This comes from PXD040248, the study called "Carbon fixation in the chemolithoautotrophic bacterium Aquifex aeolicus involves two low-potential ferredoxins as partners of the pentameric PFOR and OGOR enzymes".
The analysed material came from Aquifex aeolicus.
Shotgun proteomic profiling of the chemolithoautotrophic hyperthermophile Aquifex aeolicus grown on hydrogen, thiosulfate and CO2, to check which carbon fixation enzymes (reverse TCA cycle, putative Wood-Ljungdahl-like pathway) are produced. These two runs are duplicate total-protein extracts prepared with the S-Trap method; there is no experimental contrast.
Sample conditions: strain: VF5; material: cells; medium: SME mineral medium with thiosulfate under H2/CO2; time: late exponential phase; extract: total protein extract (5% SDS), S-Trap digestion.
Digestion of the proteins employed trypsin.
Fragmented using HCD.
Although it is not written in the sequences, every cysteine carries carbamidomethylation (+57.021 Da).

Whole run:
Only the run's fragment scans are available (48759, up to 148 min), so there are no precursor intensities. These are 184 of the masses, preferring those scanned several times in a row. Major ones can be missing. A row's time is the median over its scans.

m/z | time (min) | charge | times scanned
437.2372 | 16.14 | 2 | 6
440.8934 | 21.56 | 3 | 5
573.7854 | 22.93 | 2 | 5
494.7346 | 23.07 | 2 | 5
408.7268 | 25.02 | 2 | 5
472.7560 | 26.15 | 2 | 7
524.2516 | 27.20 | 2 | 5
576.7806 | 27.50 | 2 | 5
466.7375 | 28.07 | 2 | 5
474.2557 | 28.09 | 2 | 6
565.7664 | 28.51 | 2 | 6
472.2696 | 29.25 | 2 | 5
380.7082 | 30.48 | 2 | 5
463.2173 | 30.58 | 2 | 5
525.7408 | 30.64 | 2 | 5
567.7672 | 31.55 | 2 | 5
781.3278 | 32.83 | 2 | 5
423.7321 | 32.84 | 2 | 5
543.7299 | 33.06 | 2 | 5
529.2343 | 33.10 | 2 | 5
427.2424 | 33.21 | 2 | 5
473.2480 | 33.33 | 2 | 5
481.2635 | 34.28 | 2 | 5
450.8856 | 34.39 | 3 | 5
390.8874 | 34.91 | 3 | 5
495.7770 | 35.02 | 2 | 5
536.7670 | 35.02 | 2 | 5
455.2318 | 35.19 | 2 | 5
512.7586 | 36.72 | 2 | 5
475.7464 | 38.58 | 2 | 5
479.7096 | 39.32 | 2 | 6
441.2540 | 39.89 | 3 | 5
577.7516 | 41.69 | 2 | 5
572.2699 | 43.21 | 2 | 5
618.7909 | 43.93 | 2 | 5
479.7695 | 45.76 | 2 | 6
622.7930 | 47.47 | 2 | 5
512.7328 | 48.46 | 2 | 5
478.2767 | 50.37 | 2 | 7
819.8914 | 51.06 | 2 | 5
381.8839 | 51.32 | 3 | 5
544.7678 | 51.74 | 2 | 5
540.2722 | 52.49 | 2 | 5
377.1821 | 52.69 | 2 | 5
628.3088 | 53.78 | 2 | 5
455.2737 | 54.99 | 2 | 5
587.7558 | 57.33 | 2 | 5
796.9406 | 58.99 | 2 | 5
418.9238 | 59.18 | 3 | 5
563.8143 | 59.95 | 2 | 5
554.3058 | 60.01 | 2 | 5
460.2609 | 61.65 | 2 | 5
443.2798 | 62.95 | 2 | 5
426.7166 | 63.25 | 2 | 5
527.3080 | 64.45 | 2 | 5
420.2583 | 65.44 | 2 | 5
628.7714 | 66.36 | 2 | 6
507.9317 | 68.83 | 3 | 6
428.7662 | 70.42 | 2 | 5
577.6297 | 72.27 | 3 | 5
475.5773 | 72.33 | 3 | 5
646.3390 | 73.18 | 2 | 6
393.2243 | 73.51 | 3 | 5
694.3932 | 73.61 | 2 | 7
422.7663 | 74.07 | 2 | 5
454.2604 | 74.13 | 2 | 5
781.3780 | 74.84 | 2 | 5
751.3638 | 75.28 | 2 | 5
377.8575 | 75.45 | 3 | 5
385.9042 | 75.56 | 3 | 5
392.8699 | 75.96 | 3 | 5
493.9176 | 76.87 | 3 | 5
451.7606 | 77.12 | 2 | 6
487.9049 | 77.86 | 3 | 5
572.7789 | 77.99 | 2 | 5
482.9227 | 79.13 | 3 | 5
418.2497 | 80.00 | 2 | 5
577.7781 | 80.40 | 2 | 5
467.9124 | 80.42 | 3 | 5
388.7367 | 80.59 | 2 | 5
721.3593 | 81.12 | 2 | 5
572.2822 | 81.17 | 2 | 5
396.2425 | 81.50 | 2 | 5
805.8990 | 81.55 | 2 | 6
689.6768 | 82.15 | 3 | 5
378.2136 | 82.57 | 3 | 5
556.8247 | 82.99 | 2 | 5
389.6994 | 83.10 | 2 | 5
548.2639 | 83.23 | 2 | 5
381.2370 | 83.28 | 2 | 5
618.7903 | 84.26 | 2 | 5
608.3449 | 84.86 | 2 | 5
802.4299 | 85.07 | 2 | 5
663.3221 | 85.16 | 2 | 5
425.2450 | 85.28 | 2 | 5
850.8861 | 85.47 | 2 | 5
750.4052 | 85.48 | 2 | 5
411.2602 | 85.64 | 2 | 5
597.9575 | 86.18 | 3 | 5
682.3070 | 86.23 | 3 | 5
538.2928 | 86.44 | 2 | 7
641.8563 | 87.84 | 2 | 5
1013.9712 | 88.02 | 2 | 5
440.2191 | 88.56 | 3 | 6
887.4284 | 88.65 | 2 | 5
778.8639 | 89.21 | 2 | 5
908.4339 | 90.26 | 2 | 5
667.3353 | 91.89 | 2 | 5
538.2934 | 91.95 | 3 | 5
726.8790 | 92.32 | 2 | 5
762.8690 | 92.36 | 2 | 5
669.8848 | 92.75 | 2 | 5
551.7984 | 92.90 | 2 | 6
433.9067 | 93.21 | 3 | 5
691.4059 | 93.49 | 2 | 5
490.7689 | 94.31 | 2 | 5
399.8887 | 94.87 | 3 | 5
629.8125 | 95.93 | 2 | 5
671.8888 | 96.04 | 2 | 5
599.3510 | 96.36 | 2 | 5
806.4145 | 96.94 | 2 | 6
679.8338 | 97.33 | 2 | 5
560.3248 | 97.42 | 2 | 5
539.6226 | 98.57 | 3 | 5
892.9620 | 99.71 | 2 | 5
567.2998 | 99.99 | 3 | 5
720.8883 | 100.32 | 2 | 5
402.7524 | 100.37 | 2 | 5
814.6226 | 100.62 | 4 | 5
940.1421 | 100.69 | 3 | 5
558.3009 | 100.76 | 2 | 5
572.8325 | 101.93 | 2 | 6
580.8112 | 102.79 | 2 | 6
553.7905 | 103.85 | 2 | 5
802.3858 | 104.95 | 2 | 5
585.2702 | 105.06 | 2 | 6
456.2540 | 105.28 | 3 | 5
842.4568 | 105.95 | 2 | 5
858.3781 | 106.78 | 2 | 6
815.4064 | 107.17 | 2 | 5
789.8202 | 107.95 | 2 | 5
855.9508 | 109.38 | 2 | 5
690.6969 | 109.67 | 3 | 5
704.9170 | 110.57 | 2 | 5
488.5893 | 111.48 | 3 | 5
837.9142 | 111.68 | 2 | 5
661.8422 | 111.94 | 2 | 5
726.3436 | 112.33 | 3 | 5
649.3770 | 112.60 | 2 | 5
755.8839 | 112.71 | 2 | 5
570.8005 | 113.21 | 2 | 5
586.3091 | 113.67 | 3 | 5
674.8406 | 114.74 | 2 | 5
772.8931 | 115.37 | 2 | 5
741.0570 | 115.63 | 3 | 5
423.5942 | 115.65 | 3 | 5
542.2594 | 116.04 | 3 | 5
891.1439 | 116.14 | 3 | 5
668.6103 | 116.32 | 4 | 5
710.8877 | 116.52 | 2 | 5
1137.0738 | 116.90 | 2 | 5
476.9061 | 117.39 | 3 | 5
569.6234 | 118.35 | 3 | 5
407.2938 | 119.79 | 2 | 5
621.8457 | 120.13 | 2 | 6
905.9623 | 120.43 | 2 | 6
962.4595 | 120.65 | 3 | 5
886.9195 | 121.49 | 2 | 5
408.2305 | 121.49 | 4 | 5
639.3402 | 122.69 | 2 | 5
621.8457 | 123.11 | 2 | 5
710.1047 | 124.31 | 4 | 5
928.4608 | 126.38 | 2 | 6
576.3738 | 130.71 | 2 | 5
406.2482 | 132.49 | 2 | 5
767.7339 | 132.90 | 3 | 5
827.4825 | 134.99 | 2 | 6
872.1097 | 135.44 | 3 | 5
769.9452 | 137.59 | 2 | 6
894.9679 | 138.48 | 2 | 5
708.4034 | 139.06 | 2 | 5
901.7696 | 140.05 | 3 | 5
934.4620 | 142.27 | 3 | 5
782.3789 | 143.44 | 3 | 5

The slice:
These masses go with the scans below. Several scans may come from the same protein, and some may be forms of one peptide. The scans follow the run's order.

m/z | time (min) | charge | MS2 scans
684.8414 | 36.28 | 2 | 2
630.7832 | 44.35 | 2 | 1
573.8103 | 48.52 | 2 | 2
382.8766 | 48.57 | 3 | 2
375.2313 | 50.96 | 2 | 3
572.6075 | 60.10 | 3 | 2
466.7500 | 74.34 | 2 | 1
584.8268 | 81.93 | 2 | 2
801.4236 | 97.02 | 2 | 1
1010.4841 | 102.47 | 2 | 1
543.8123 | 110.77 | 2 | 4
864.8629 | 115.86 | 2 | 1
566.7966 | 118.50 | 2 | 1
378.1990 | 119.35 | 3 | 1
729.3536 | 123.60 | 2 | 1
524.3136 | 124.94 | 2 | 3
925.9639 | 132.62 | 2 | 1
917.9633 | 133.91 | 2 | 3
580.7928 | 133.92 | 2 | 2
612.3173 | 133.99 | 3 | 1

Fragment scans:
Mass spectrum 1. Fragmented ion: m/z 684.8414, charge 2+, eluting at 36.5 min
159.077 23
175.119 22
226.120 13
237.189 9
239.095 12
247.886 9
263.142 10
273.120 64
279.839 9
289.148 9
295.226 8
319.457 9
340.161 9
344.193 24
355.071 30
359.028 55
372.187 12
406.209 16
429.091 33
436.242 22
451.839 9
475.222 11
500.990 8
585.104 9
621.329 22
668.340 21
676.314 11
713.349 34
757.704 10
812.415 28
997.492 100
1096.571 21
Assignments: no ion series assigned
First choice: unassigned

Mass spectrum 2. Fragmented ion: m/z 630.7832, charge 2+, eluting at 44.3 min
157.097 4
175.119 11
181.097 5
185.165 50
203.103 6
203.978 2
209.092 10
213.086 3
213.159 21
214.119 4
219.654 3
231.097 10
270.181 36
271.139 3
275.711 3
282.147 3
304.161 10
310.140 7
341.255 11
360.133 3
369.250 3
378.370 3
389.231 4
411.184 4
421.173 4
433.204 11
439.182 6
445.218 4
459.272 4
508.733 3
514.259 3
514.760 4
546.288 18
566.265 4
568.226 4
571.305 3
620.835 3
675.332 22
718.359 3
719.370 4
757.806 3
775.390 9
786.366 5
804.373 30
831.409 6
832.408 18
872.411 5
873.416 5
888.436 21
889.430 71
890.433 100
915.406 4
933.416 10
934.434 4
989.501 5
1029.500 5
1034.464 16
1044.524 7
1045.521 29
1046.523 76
Assignments: y1 at 175.119; b2-H2O at 209.092; y2 at 304.161; b3-H2O at 310.140; y3 at 433.204; b4-H2O at 439.182; y8-H2O++ at 508.733; y4 at 546.288; y9++ at 566.265; b5-H2O at 568.226; y5 at 675.332; y6-H2O at 786.366; y6 at 804.373; y7-H2O at 915.406; y7 at 933.416; y8 at 1034.464
First choice: EPTEEEIEER
Match confidence: confident
From: RNA polymerase sigma factor RpoS (rpoS, O67437)

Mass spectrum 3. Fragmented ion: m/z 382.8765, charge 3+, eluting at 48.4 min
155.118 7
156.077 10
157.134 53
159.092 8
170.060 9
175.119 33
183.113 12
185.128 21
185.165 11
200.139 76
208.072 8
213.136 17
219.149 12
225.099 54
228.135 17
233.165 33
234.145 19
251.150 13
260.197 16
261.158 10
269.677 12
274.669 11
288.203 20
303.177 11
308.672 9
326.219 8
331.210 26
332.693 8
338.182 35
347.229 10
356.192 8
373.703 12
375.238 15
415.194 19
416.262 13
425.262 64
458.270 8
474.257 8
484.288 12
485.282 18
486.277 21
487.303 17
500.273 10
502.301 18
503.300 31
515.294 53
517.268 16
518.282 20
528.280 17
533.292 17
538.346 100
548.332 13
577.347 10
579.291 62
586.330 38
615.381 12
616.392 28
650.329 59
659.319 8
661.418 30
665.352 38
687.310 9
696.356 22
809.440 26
Assignments: b2-H2O at 183.113; y2 at 234.145; b3 at 338.182; y3 at 347.229; y9++ at 517.268; y5 at 533.292; y6 at 696.356; y7 at 809.440
First choice: ISHIYGELSK
Match confidence: probable
From: RNA polymerase sigma factor RpoS (rpoS, O67437)

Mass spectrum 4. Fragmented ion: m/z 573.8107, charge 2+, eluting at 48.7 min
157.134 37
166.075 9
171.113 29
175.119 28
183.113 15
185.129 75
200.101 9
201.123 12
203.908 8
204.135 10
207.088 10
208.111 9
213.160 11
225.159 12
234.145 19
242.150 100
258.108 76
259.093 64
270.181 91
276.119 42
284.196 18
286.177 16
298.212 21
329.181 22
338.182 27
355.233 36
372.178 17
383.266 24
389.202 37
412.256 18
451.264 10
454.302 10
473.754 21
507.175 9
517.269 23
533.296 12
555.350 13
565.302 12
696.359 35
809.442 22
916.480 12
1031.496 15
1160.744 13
Same neutral mass as scan 3, at another charge and at about the same time. Shared peaks include that scan's b3, y2, y5, y6, y7 and y9++.
Assignments: b2-H2O at 183.113; b2 at 201.123; y2 at 234.145; b3 at 338.182; b4 at 451.264; y8++ at 473.754; y9++ at 517.269; y5 at 533.296; prec-NH3++ at 565.302; y6 at 696.359; y7 at 809.442
First choice: ISHIYGELSK
Match confidence: confident
From: RNA polymerase sigma factor RpoS (rpoS, O67437)

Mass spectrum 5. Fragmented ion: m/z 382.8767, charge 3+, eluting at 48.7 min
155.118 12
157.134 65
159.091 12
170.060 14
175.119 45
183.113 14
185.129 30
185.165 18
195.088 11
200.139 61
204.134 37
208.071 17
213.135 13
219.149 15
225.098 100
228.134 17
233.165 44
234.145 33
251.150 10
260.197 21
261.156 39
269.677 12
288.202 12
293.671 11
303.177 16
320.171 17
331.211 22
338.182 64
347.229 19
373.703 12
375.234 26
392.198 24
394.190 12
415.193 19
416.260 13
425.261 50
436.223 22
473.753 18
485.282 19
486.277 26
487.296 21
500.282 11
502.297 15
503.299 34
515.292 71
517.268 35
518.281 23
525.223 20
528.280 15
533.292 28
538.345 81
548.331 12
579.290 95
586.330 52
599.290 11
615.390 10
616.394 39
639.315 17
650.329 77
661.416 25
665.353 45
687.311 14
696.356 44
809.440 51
The same precursor as scan 3 and at about the same time. Recurring here: scan 3's b3, y2, y3, y5, y6, y7 and y9++.
Assignments: b2-H2O at 183.113; y2 at 234.145; b3-H2O at 320.171; b3 at 338.182; y3 at 347.229; y8++ at 473.753; y9++ at 517.268; y5 at 533.292; y6 at 696.356; y7 at 809.440
First choice: ISHIYGELSK
Match confidence: confident
From: RNA polymerase sigma factor RpoS (rpoS, O67437)

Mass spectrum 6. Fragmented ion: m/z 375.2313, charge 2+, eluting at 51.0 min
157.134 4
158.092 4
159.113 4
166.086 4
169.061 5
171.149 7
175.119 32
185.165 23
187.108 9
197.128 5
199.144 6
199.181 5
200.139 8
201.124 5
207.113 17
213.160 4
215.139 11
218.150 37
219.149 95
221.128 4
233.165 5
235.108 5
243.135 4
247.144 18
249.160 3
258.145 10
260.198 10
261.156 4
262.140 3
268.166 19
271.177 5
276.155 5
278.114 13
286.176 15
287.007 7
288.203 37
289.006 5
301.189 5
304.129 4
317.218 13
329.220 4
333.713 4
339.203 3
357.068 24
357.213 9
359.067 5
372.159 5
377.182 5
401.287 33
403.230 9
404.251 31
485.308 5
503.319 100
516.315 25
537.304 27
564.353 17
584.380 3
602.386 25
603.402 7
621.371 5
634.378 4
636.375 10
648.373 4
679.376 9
Assignments: y2-H2O at 200.139; y2-NH3 at 201.124; y2 at 218.150; a2 at 219.149; b2 at 247.144; int(SVA) at 258.145; int(VVS-H2O) at 268.166; int(VVS) at 286.176; y3 at 317.218; int(VSVA) at 357.213; y4 at 404.251; y5-H2O at 485.308; y5 at 503.319; y6-H2O at 584.380; y6 at 602.386
First choice: FVVSVAK
Match confidence: confident
From: RNA polymerase sigma factor RpoS (rpoS, O67437)

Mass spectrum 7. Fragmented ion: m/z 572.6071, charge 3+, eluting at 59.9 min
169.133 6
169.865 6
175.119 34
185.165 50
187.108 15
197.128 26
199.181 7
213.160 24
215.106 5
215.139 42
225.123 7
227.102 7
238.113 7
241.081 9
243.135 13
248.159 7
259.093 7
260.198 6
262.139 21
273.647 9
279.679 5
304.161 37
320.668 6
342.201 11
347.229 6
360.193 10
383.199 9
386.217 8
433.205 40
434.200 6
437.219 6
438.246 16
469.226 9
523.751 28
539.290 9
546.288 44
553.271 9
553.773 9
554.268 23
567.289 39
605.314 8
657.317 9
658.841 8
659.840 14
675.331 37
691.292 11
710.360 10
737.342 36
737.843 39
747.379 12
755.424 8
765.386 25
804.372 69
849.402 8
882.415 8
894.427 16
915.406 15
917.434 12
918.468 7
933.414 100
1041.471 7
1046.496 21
Compared with scan 2, the neutral mass is about 455.25 Da heavier. Shared peaks include scan 2's y1, y2, y3, y4, y5, y6 and y7.
Assignments: y1 at 175.119; a2 at 215.139; b2-H2O at 225.123; int(EP) at 227.102; int(EE-H2O) at 241.081; b2 at 243.135; int(EE) at 259.093; y4++ at 273.647; y2 at 304.161; b7-H2O++ at 383.199; y3 at 433.205; b4-H2O at 438.246; y4 at 546.288; b5-H2O at 567.289; y5-H2O at 657.317; y5 at 675.331; y12++ at 737.342; y12++ isotope at 737.843; b7-H2O at 765.386; y6 at 804.372; b8-H2O at 894.427; y7-H2O at 915.406; y7 at 933.414; b9 at 1041.471
First choice: ELGREPTEEEIEER
Match confidence: confident
From: RNA polymerase sigma factor RpoS (rpoS, O67437)

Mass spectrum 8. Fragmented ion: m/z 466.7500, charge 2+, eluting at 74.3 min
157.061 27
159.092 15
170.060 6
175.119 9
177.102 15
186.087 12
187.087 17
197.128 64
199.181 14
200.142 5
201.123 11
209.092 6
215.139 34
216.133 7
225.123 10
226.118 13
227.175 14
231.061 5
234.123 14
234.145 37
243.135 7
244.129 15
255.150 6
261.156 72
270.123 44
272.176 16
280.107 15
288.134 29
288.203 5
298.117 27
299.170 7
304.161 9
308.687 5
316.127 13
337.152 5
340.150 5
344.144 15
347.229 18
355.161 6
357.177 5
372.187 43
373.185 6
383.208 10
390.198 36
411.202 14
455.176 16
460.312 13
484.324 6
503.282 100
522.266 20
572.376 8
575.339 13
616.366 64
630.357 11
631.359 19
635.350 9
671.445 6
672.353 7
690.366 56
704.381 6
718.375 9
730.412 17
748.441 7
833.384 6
Assignments: a2 at 215.139; y2-H2O at 216.133; b2-H2O at 225.123; y2 at 234.145; b2 at 243.135; b3-H2O at 340.150; y3 at 347.229; b4-H2O at 455.176; y4 at 460.312; y5 at 575.339; y6-H2O at 672.353; y6 at 690.366
First choice: EIDDLLSK
Match confidence: confident
From: RNA polymerase sigma factor RpoS (rpoS, O67437)

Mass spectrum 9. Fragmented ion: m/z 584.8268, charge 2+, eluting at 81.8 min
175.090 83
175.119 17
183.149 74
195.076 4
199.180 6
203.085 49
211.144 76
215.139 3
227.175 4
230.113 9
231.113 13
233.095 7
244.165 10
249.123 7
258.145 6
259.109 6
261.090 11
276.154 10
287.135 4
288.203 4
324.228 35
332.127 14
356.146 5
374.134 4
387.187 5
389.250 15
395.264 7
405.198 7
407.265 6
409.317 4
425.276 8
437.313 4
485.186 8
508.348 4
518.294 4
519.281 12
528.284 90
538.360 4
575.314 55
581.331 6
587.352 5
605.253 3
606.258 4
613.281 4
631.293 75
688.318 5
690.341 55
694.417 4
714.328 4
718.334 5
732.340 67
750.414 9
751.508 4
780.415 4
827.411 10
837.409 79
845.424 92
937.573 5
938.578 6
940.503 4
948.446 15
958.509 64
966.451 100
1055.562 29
Assignments: a2 at 183.149; int(LL-CO) at 199.180; b2 at 211.144; int(LT) at 215.139; int(LL) at 227.175; y2-H2O at 258.145; y2 at 276.154; b3 at 324.228; int(PEE) at 356.146; y3-H2O at 387.187; y3 at 405.198; a4 at 409.317; int(PLLT) at 425.276; b4 at 437.313; int(PEEE) at 485.186; y9-H2O++ at 519.281; y9++ at 528.284; b5 at 538.360; y5-H2O at 613.281; y5 at 631.293; y6-H2O at 714.328; y6 at 732.340; y7-H2O at 827.411; y7 at 845.424; y8-H2O at 940.503; y8 at 958.509; y9 at 1055.562
First choice: IPLLTPEEEK
Match confidence: confident
From: RNA polymerase sigma factor RpoS (rpoS, O67437)
Looks chimeric with: AMEFDGETIR/2 at m/z 584.77, with y1 at 175.119; b2 at 203.085; y2 at 288.203; b3 at 332.127; y3 at 389.250; y4 at 518.294; y5 at 575.314; y6 at 690.341; y7 at 837.409; y8 at 966.451

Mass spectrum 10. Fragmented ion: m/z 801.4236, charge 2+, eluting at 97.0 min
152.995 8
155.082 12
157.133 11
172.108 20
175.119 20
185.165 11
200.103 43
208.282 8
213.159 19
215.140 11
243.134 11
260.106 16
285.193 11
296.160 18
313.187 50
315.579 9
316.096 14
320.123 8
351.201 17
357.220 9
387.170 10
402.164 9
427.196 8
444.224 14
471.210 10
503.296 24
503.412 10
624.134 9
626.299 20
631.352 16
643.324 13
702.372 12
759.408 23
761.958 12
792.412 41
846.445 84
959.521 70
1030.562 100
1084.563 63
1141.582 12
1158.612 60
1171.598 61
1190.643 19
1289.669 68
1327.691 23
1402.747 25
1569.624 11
Assignments: a2 at 172.108; y1 at 175.119; b2 at 200.103; int(MQ) at 260.106; a3 at 285.193; b3-NH3 at 296.160; b3 at 313.187; b4-NH3 at 427.196; b4 at 444.224; y5 at 503.296; b6-NH3 at 626.299; y6 at 631.352; b6 at 643.324; y7 at 759.408; prec-H2O++ at 792.412; y8 at 846.445; y9 at 959.521; y10 at 1030.562; y11-NH3 at 1141.582; y11 at 1158.612; y12 at 1289.669; y13 at 1402.747
First choice: QAIMQALSQQTGAVR
Match confidence: confident
From: RNA polymerase sigma factor RpoS (rpoS, O67437)

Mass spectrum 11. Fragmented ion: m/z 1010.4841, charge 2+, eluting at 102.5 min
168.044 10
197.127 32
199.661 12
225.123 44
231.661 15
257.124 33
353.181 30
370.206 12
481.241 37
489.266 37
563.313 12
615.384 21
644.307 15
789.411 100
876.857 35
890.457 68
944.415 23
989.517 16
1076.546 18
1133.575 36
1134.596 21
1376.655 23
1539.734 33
Assignments: no ion series assigned
First choice: no reliable match

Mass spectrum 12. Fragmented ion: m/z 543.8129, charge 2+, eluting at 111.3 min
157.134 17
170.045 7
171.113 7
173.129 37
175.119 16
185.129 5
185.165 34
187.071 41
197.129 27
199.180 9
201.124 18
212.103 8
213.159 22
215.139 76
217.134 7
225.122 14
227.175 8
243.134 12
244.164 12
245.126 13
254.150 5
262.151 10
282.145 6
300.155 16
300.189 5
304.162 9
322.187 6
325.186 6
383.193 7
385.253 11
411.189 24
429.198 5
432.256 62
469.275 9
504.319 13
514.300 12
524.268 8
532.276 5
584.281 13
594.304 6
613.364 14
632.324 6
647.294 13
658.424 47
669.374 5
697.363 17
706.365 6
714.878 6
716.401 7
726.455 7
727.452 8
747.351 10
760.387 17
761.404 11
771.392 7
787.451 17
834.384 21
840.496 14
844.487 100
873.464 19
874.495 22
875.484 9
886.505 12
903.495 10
Assignments: y1 at 175.119; a2 at 215.139; b2-H2O at 225.122; b2 at 243.134; y2-NH3 at 245.126; y2 at 262.151; b3-H2O at 282.145; b3 at 300.155; b4-H2O at 411.189; b4 at 429.198; y4 at 432.256; b5-H2O at 524.268; y6 at 658.424; y8 at 844.487
First choice: EIGEILGLSR
Match confidence: confident
From: RNA polymerase sigma factor RpoS (rpoS, O67437)

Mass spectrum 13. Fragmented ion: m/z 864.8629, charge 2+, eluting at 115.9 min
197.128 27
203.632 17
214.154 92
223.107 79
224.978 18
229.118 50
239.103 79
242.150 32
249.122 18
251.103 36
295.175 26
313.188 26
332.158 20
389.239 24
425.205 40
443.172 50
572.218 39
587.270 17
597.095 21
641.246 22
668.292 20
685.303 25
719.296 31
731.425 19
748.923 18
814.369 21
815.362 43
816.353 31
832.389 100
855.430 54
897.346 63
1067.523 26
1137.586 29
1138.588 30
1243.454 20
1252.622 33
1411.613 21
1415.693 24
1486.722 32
Assignments: b2 at 229.118; y2 at 239.103; int(FPS) at 332.158; int(PSEEE) at 572.218; b7-NH3 at 668.292; b8-H2O at 814.369; b8-NH3 at 815.362; b8 at 832.389; y8 at 897.346
First choice: IDVEGGNFPSEEESYG
Match confidence: probable
From: 3-methyl-2-oxobutanoate hydroxymethyltransferase (panB, O67783)

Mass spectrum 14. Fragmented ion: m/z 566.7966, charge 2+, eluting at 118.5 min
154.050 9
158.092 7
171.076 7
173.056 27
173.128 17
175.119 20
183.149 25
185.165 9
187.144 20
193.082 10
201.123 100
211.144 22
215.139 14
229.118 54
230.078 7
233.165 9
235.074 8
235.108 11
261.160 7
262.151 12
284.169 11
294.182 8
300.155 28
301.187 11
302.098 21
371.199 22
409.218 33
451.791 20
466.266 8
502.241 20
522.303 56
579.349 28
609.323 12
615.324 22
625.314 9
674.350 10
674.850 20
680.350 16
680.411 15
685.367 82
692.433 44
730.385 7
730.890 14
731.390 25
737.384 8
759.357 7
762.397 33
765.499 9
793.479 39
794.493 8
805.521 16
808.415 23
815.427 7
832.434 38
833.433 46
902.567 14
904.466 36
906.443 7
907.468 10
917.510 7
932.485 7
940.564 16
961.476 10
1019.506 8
Assignments: a2 at 201.123; b2 at 229.118; y2 at 284.169; b3 at 300.155; b4 at 371.199; y4 at 502.241; y5 at 615.324; b7 at 762.397; y7-H2O at 815.427; y7 at 833.433; y8 at 904.466
First choice: DLAAFIMSHK
Match confidence: confident
From: Cytochrome c552 (cycB1, O66981)
Looks chimeric with: GDEFYLFSR/2 at m/z 567.27, with b2 at 173.056; y1 at 175.119; y2 at 262.151; b3 at 302.098; y3 at 409.218; y4 at 522.303; y5 at 685.367; y6 at 832.434; y7 at 961.476

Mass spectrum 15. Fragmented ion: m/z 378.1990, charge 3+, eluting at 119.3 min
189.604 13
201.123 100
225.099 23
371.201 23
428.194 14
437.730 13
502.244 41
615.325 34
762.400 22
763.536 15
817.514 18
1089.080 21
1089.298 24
Same neutral mass as scan 14, at another charge. The peaks in common include scan 14's b7, y4 and y5.
Assignments: a2 at 201.123; int(SH) at 225.099; y3 at 371.201; y4 at 502.244; y5 at 615.325; b7 at 762.400
First choice: DLAAFIMSHK
Match confidence: probable
From: Cytochrome c552 (cycB1, O66981)

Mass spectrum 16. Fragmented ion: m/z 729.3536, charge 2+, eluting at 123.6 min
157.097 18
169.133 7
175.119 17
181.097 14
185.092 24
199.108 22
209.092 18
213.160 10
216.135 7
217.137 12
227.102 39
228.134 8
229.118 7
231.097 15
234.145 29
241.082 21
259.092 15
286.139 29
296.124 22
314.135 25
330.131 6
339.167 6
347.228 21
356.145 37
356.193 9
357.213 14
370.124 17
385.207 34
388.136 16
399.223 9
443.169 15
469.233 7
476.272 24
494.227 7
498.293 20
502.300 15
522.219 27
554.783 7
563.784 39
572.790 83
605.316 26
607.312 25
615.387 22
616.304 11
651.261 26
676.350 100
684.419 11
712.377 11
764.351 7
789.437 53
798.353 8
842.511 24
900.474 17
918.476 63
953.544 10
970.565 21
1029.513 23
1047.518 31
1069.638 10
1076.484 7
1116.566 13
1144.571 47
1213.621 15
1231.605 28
Assignments: int(PS-CO) at 157.097; int(PS) at 185.092; a2 at 199.108; b2-H2O at 209.092; y2-H2O at 216.135; b2 at 227.102; int(EE-CO) at 231.097; y2 at 234.145; int(EE-H2O) at 241.082; int(EE) at 259.092; a3 at 286.139; b3-H2O at 296.124; b3 at 314.135; int(AEE) at 330.131; y3 at 347.228; int(PEE) at 356.145; y4 at 476.272; b5-H2O at 522.219; y10-H2O++ at 563.784; y10++ at 572.790; y5 at 605.316; y11++ at 616.304; b6-H2O at 651.261; y6 at 676.350; b7-H2O at 764.351; y7 at 789.437; y8-H2O at 900.474; y8 at 918.476; y9-H2O at 1029.513; y9 at 1047.518; y10 at 1144.571; y11 at 1231.605
First choice: EPSPEEIAEELSK
Match confidence: confident
From: RNA polymerase sigma factor RpoS (rpoS, O67437)

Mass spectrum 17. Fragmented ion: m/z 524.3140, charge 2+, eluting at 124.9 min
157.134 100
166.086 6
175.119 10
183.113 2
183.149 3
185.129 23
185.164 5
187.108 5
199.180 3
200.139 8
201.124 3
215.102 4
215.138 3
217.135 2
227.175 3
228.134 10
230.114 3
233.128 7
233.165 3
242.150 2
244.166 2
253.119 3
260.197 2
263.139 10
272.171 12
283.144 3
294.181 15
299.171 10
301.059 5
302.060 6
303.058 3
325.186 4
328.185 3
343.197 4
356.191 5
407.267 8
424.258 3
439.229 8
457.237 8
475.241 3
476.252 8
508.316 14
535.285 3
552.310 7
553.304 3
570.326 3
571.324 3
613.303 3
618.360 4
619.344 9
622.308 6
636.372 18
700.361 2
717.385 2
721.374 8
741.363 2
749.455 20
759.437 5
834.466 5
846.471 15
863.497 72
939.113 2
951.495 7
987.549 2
Assignments: a2 at 157.134; b2 at 185.129; int(IN-CO) at 200.139; int(TL) at 215.138; int(IN) at 228.134; int(QT) at 230.114; int(LQ) at 242.150; y2 at 294.181; b3 at 299.171; int(LQT-H2O) at 325.186; int(LQT) at 343.197; int(NLQ) at 356.191; y3 at 407.267; int(NLQT) at 457.237; y4 at 508.316; y5-H2O at 618.360; y5-NH3 at 619.344; y5 at 636.372; y6 at 749.455; y7-NH3 at 846.471; y7 at 863.497
First choice: AINLQTLFK
Match confidence: confident
From: 3-methyl-2-oxobutanoate hydroxymethyltransferase (panB, O67783)
Looks chimeric with: DVIVFWNR/2 at m/z 524.78, with y1 at 175.119; b2 at 215.102; b3 at 328.185; y3 at 475.241; y4 at 622.308; y5 at 721.374; y6 at 834.466

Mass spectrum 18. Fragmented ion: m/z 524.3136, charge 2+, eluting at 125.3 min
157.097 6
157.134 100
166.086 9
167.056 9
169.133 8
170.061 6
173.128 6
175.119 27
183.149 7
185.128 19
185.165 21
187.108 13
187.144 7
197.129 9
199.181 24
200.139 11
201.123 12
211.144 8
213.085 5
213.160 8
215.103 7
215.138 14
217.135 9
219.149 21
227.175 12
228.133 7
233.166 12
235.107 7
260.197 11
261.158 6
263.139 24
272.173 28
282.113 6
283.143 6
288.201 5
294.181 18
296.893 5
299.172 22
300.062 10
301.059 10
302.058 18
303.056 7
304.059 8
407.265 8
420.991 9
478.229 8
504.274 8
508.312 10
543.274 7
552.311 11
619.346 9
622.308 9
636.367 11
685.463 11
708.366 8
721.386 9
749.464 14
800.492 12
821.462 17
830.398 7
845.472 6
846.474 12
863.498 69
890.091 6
Same precursor as scan 17 and at about the same time. Shared peaks include that scan's b2, b3, y2, y3, y4, y5 and y7.
Assignments: a2 at 157.134; b2 at 185.128; y2 at 294.181; b3 at 299.172; y3 at 407.265; y4 at 508.312; y5-NH3 at 619.346; y5 at 636.367; y7-NH3 at 846.474; y7 at 863.498
First choice: AINLQTLFK
Match confidence: confident
From: 3-methyl-2-oxobutanoate hydroxymethyltransferase (panB, O67783)

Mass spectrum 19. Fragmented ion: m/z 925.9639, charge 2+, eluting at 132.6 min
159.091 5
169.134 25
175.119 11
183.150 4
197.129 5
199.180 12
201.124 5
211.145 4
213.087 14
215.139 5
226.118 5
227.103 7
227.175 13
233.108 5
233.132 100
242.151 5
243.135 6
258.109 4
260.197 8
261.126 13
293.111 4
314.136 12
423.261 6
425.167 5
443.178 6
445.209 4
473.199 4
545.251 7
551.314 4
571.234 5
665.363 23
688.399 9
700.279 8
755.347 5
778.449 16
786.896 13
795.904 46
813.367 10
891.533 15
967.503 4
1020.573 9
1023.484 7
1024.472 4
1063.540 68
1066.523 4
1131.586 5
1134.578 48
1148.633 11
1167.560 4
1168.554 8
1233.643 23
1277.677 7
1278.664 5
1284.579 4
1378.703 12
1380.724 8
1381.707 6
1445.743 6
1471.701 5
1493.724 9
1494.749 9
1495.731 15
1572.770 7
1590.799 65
Assignments: int(IP-CO) at 183.150; b2-CH4SO at 197.129; int(LI-CO) at 199.180; int(IP) at 211.145; int(PD) at 213.087; int(EL-CO) at 215.139; int(LI) at 227.175; a2 at 233.132; int(EL) at 243.135; int(EQ) at 258.109; y2 at 260.197; b2 at 261.126; int(PDT) at 314.136; y3 at 423.261; int(PDTE) at 443.178; a4 at 445.209; b4 at 473.199; y4 at 551.314; int(PDTEQ) at 571.234; y5 at 665.363; int(PDTEQE) at 700.279; y6 at 778.449; y13-H2O++ at 786.896; y13++ at 795.904; y7 at 891.533; y8 at 1020.573; y9-NH3 at 1131.586; y9 at 1148.633; b10-H2O at 1168.554; y10 at 1277.677; y11 at 1378.703; y13-H2O at 1572.770; y13 at 1590.799
First choice: M(ox)IPDTEQELINQYLK
Match confidence: confident
From: RNA polymerase sigma factor RpoS (rpoS, O67437)

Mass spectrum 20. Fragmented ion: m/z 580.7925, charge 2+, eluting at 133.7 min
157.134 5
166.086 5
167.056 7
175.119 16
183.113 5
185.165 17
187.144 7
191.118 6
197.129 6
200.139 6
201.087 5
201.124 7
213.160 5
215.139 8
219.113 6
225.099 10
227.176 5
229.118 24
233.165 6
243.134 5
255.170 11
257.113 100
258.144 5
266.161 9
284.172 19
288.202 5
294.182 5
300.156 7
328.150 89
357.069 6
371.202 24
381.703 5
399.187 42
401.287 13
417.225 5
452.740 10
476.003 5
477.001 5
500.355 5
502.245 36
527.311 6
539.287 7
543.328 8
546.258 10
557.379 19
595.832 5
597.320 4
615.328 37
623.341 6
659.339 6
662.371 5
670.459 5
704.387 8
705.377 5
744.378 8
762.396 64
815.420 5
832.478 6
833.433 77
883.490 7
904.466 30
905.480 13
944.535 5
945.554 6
Relative to scan 14, this peptide measures about 27.99 Da heavier. Recurring here: scan 14's y2, y4, y5, y7 and y8. Shifted by that mass: scan 14's b2 to 257.113, b3 to 328.150, b4 to 399.187.
Assignments: int(AF-CO) at 191.118; int(AF) at 219.113; int(SH) at 225.099; a2 at 229.118; b2 at 257.113; y2-H2O at 266.161; y2 at 284.172; a3 at 300.156; b3 at 328.150; y3 at 371.202; y6++ at 381.703; b4 at 399.187; y8++ at 452.740; y4 at 502.245; b5 at 546.258; y5-H2O at 597.320; y5 at 615.328; b6 at 659.339; y6 at 762.396; y7-H2O at 815.420; y7 at 833.433; y8 at 904.466
First choice: (fo)-DLAAFIMSHK
Match confidence: probable
From: Cytochrome c552 (cycB1, O66981)

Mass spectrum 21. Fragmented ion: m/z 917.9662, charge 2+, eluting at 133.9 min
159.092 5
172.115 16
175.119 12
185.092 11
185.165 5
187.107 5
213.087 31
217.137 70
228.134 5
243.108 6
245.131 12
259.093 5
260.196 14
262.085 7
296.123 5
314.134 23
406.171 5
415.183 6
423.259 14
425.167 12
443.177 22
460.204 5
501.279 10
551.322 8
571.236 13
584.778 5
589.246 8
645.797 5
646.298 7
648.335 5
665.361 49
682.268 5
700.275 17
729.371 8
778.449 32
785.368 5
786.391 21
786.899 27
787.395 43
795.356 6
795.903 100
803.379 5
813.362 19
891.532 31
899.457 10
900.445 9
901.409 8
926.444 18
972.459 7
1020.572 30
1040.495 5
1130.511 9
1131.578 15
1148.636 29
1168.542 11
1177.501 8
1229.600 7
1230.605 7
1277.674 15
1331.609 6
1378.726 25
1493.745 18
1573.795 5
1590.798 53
Against scan 19, this peptide measures about 16.00 Da lighter. Recurring here: scan 19's y6, y7, y8, y9, y10, y11, y13 and y13++. Moved by the same mass: that scan's b2 to 245.131.
Assignments: int(PD-CO) at 185.092; int(PD) at 213.087; a2 at 217.137; int(IN) at 228.134; int(NQ) at 243.108; b2 at 245.131; y2 at 260.196; int(PDT-H2O) at 296.123; int(PDT) at 314.134; int(NQY) at 406.171; y3 at 423.259; int(PDTE) at 443.177; y4 at 551.322; int(PDTEQ) at 571.236; y5-NH3 at 648.335; y5 at 665.361; int(PDTEQE) at 700.275; y6 at 778.449; y13-H2O++ at 786.899; y13-NH3++ at 787.395; y13++ at 795.903; y7 at 891.532; y8 at 1020.572; y9 at 1148.636; y10 at 1277.674; y11 at 1378.726; y12 at 1493.745; y13 at 1590.798
First choice: MIPDTEQELINQYLK
Match confidence: confident
From: RNA polymerase sigma factor RpoS (rpoS, O67437)

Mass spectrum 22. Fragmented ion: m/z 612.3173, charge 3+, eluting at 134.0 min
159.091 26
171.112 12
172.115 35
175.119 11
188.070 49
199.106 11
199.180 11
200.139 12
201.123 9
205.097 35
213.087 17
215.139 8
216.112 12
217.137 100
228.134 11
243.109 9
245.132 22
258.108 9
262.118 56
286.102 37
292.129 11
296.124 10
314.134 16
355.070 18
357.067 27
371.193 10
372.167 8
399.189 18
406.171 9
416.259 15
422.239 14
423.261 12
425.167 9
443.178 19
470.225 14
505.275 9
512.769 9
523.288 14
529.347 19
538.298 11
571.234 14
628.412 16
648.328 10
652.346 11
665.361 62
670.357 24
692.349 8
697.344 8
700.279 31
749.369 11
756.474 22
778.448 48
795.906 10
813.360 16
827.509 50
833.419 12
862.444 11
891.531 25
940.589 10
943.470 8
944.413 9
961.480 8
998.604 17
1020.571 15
The same neutral mass as scan 21, at another charge and at about the same time. Recurring here: scan 21's b2, y3, y5, y6, y7, y8 and y13++.
Assignments: a2 at 217.137; b2 at 245.132; int(PDT-H2O) at 296.124; int(PDT) at 314.134; int(QEL) at 371.193; int(NQY) at 406.171; y3 at 423.261; int(PDTE) at 443.178; int(PDTEQ) at 571.234; y5 at 665.361; int(PDTEQE) at 700.279; y6 at 778.448; y13++ at 795.906; y7 at 891.531; b8 at 944.413; y8 at 1020.571
First choice: MIPDTEQELINQYLK
Match confidence: likely
From: RNA polymerase sigma factor RpoS (rpoS, O67437), if the peptide is right

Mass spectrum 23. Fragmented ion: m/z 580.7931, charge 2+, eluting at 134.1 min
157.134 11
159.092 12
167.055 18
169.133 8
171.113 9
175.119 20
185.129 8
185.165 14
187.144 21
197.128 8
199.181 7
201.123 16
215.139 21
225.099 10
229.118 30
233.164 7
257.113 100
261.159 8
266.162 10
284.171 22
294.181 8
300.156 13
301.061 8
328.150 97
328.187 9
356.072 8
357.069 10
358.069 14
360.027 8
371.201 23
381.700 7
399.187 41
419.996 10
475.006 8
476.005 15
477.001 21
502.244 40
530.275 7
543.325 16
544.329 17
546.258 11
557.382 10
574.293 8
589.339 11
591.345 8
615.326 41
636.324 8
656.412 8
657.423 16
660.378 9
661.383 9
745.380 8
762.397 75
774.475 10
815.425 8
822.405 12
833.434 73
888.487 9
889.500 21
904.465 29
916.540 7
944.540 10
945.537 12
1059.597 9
Same precursor as scan 20 and at about the same time. Shared peaks include scan 20's y2, y3, y4, y5, y6, y6++, y7 and y8.
Assignments: int(LA-CO) at 157.134; int(LA) at 185.129; int(SH) at 225.099; a2 at 229.118; int(FI-CO) at 233.164; b2 at 257.113; int(FI) at 261.159; y2-H2O at 266.162; y2 at 284.171; a3 at 300.156; b3 at 328.150; y3 at 371.201; y6++ at 381.700; b4 at 399.187; y4 at 502.244; b5 at 546.258; y5 at 615.326; y6 at 762.397; y7-H2O at 815.425; y7 at 833.434; y8 at 904.465
First choice: (fo)-DLAAFIMSHK
Match confidence: probable
From: Cytochrome c552 (cycB1, O66981)

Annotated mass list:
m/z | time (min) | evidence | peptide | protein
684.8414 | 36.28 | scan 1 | unlabelled | -
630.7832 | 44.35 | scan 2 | EPTEEEIEER | rpoS
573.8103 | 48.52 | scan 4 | ISHIYGELSK | rpoS
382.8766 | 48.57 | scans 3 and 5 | ISHIYGELSK | rpoS
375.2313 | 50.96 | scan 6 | FVVSVAK | rpoS
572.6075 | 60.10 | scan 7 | ELGREPTEEEIEER | rpoS
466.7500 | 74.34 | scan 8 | EIDDLLSK | rpoS
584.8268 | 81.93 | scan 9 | IPLLTPEEEK | rpoS
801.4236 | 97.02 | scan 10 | QAIMQALSQQTGAVR | rpoS
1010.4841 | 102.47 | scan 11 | unlabelled | -
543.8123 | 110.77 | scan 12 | EIGEILGLSR | rpoS
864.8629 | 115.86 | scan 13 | IDVEGGNFPSEEESYG | panB
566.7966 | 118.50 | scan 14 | DLAAFIMSHK | cycB1
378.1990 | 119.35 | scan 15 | DLAAFIMSHK | cycB1
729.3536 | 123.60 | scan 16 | EPSPEEIAEELSK | rpoS
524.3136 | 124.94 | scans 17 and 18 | AINLQTLFK | panB
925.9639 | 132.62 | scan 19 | M(ox)IPDTEQELINQYLK | rpoS
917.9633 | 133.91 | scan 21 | MIPDTEQELINQYLK | rpoS
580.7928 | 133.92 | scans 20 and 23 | (fo)-DLAAFIMSHK | cycB1
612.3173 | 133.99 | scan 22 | MIPDTEQELINQYLK (uncertain) | rpoS, if the peptide is right

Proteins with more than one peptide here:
- Scans 2, 3, 4, 5, 6, 7, 8, 9, 10, 12, 16, 19 and 21: 10 peptides of RNA polymerase sigma factor RpoS (rpoS, O67437). These scans cover residues 1-15, 20-29, 53-59, 104-118, 130-139, 144-156, 166-179, 241-248 and 273-282 of its 310 residues. Scan 22 may belong here too.
- Scans 13, 17 and 18: 2 peptides of 3-methyl-2-oxobutanoate hydroxymethyltransferase (panB, O67783). These scans cover residues 2-10 and 250-265 of its 265 residues.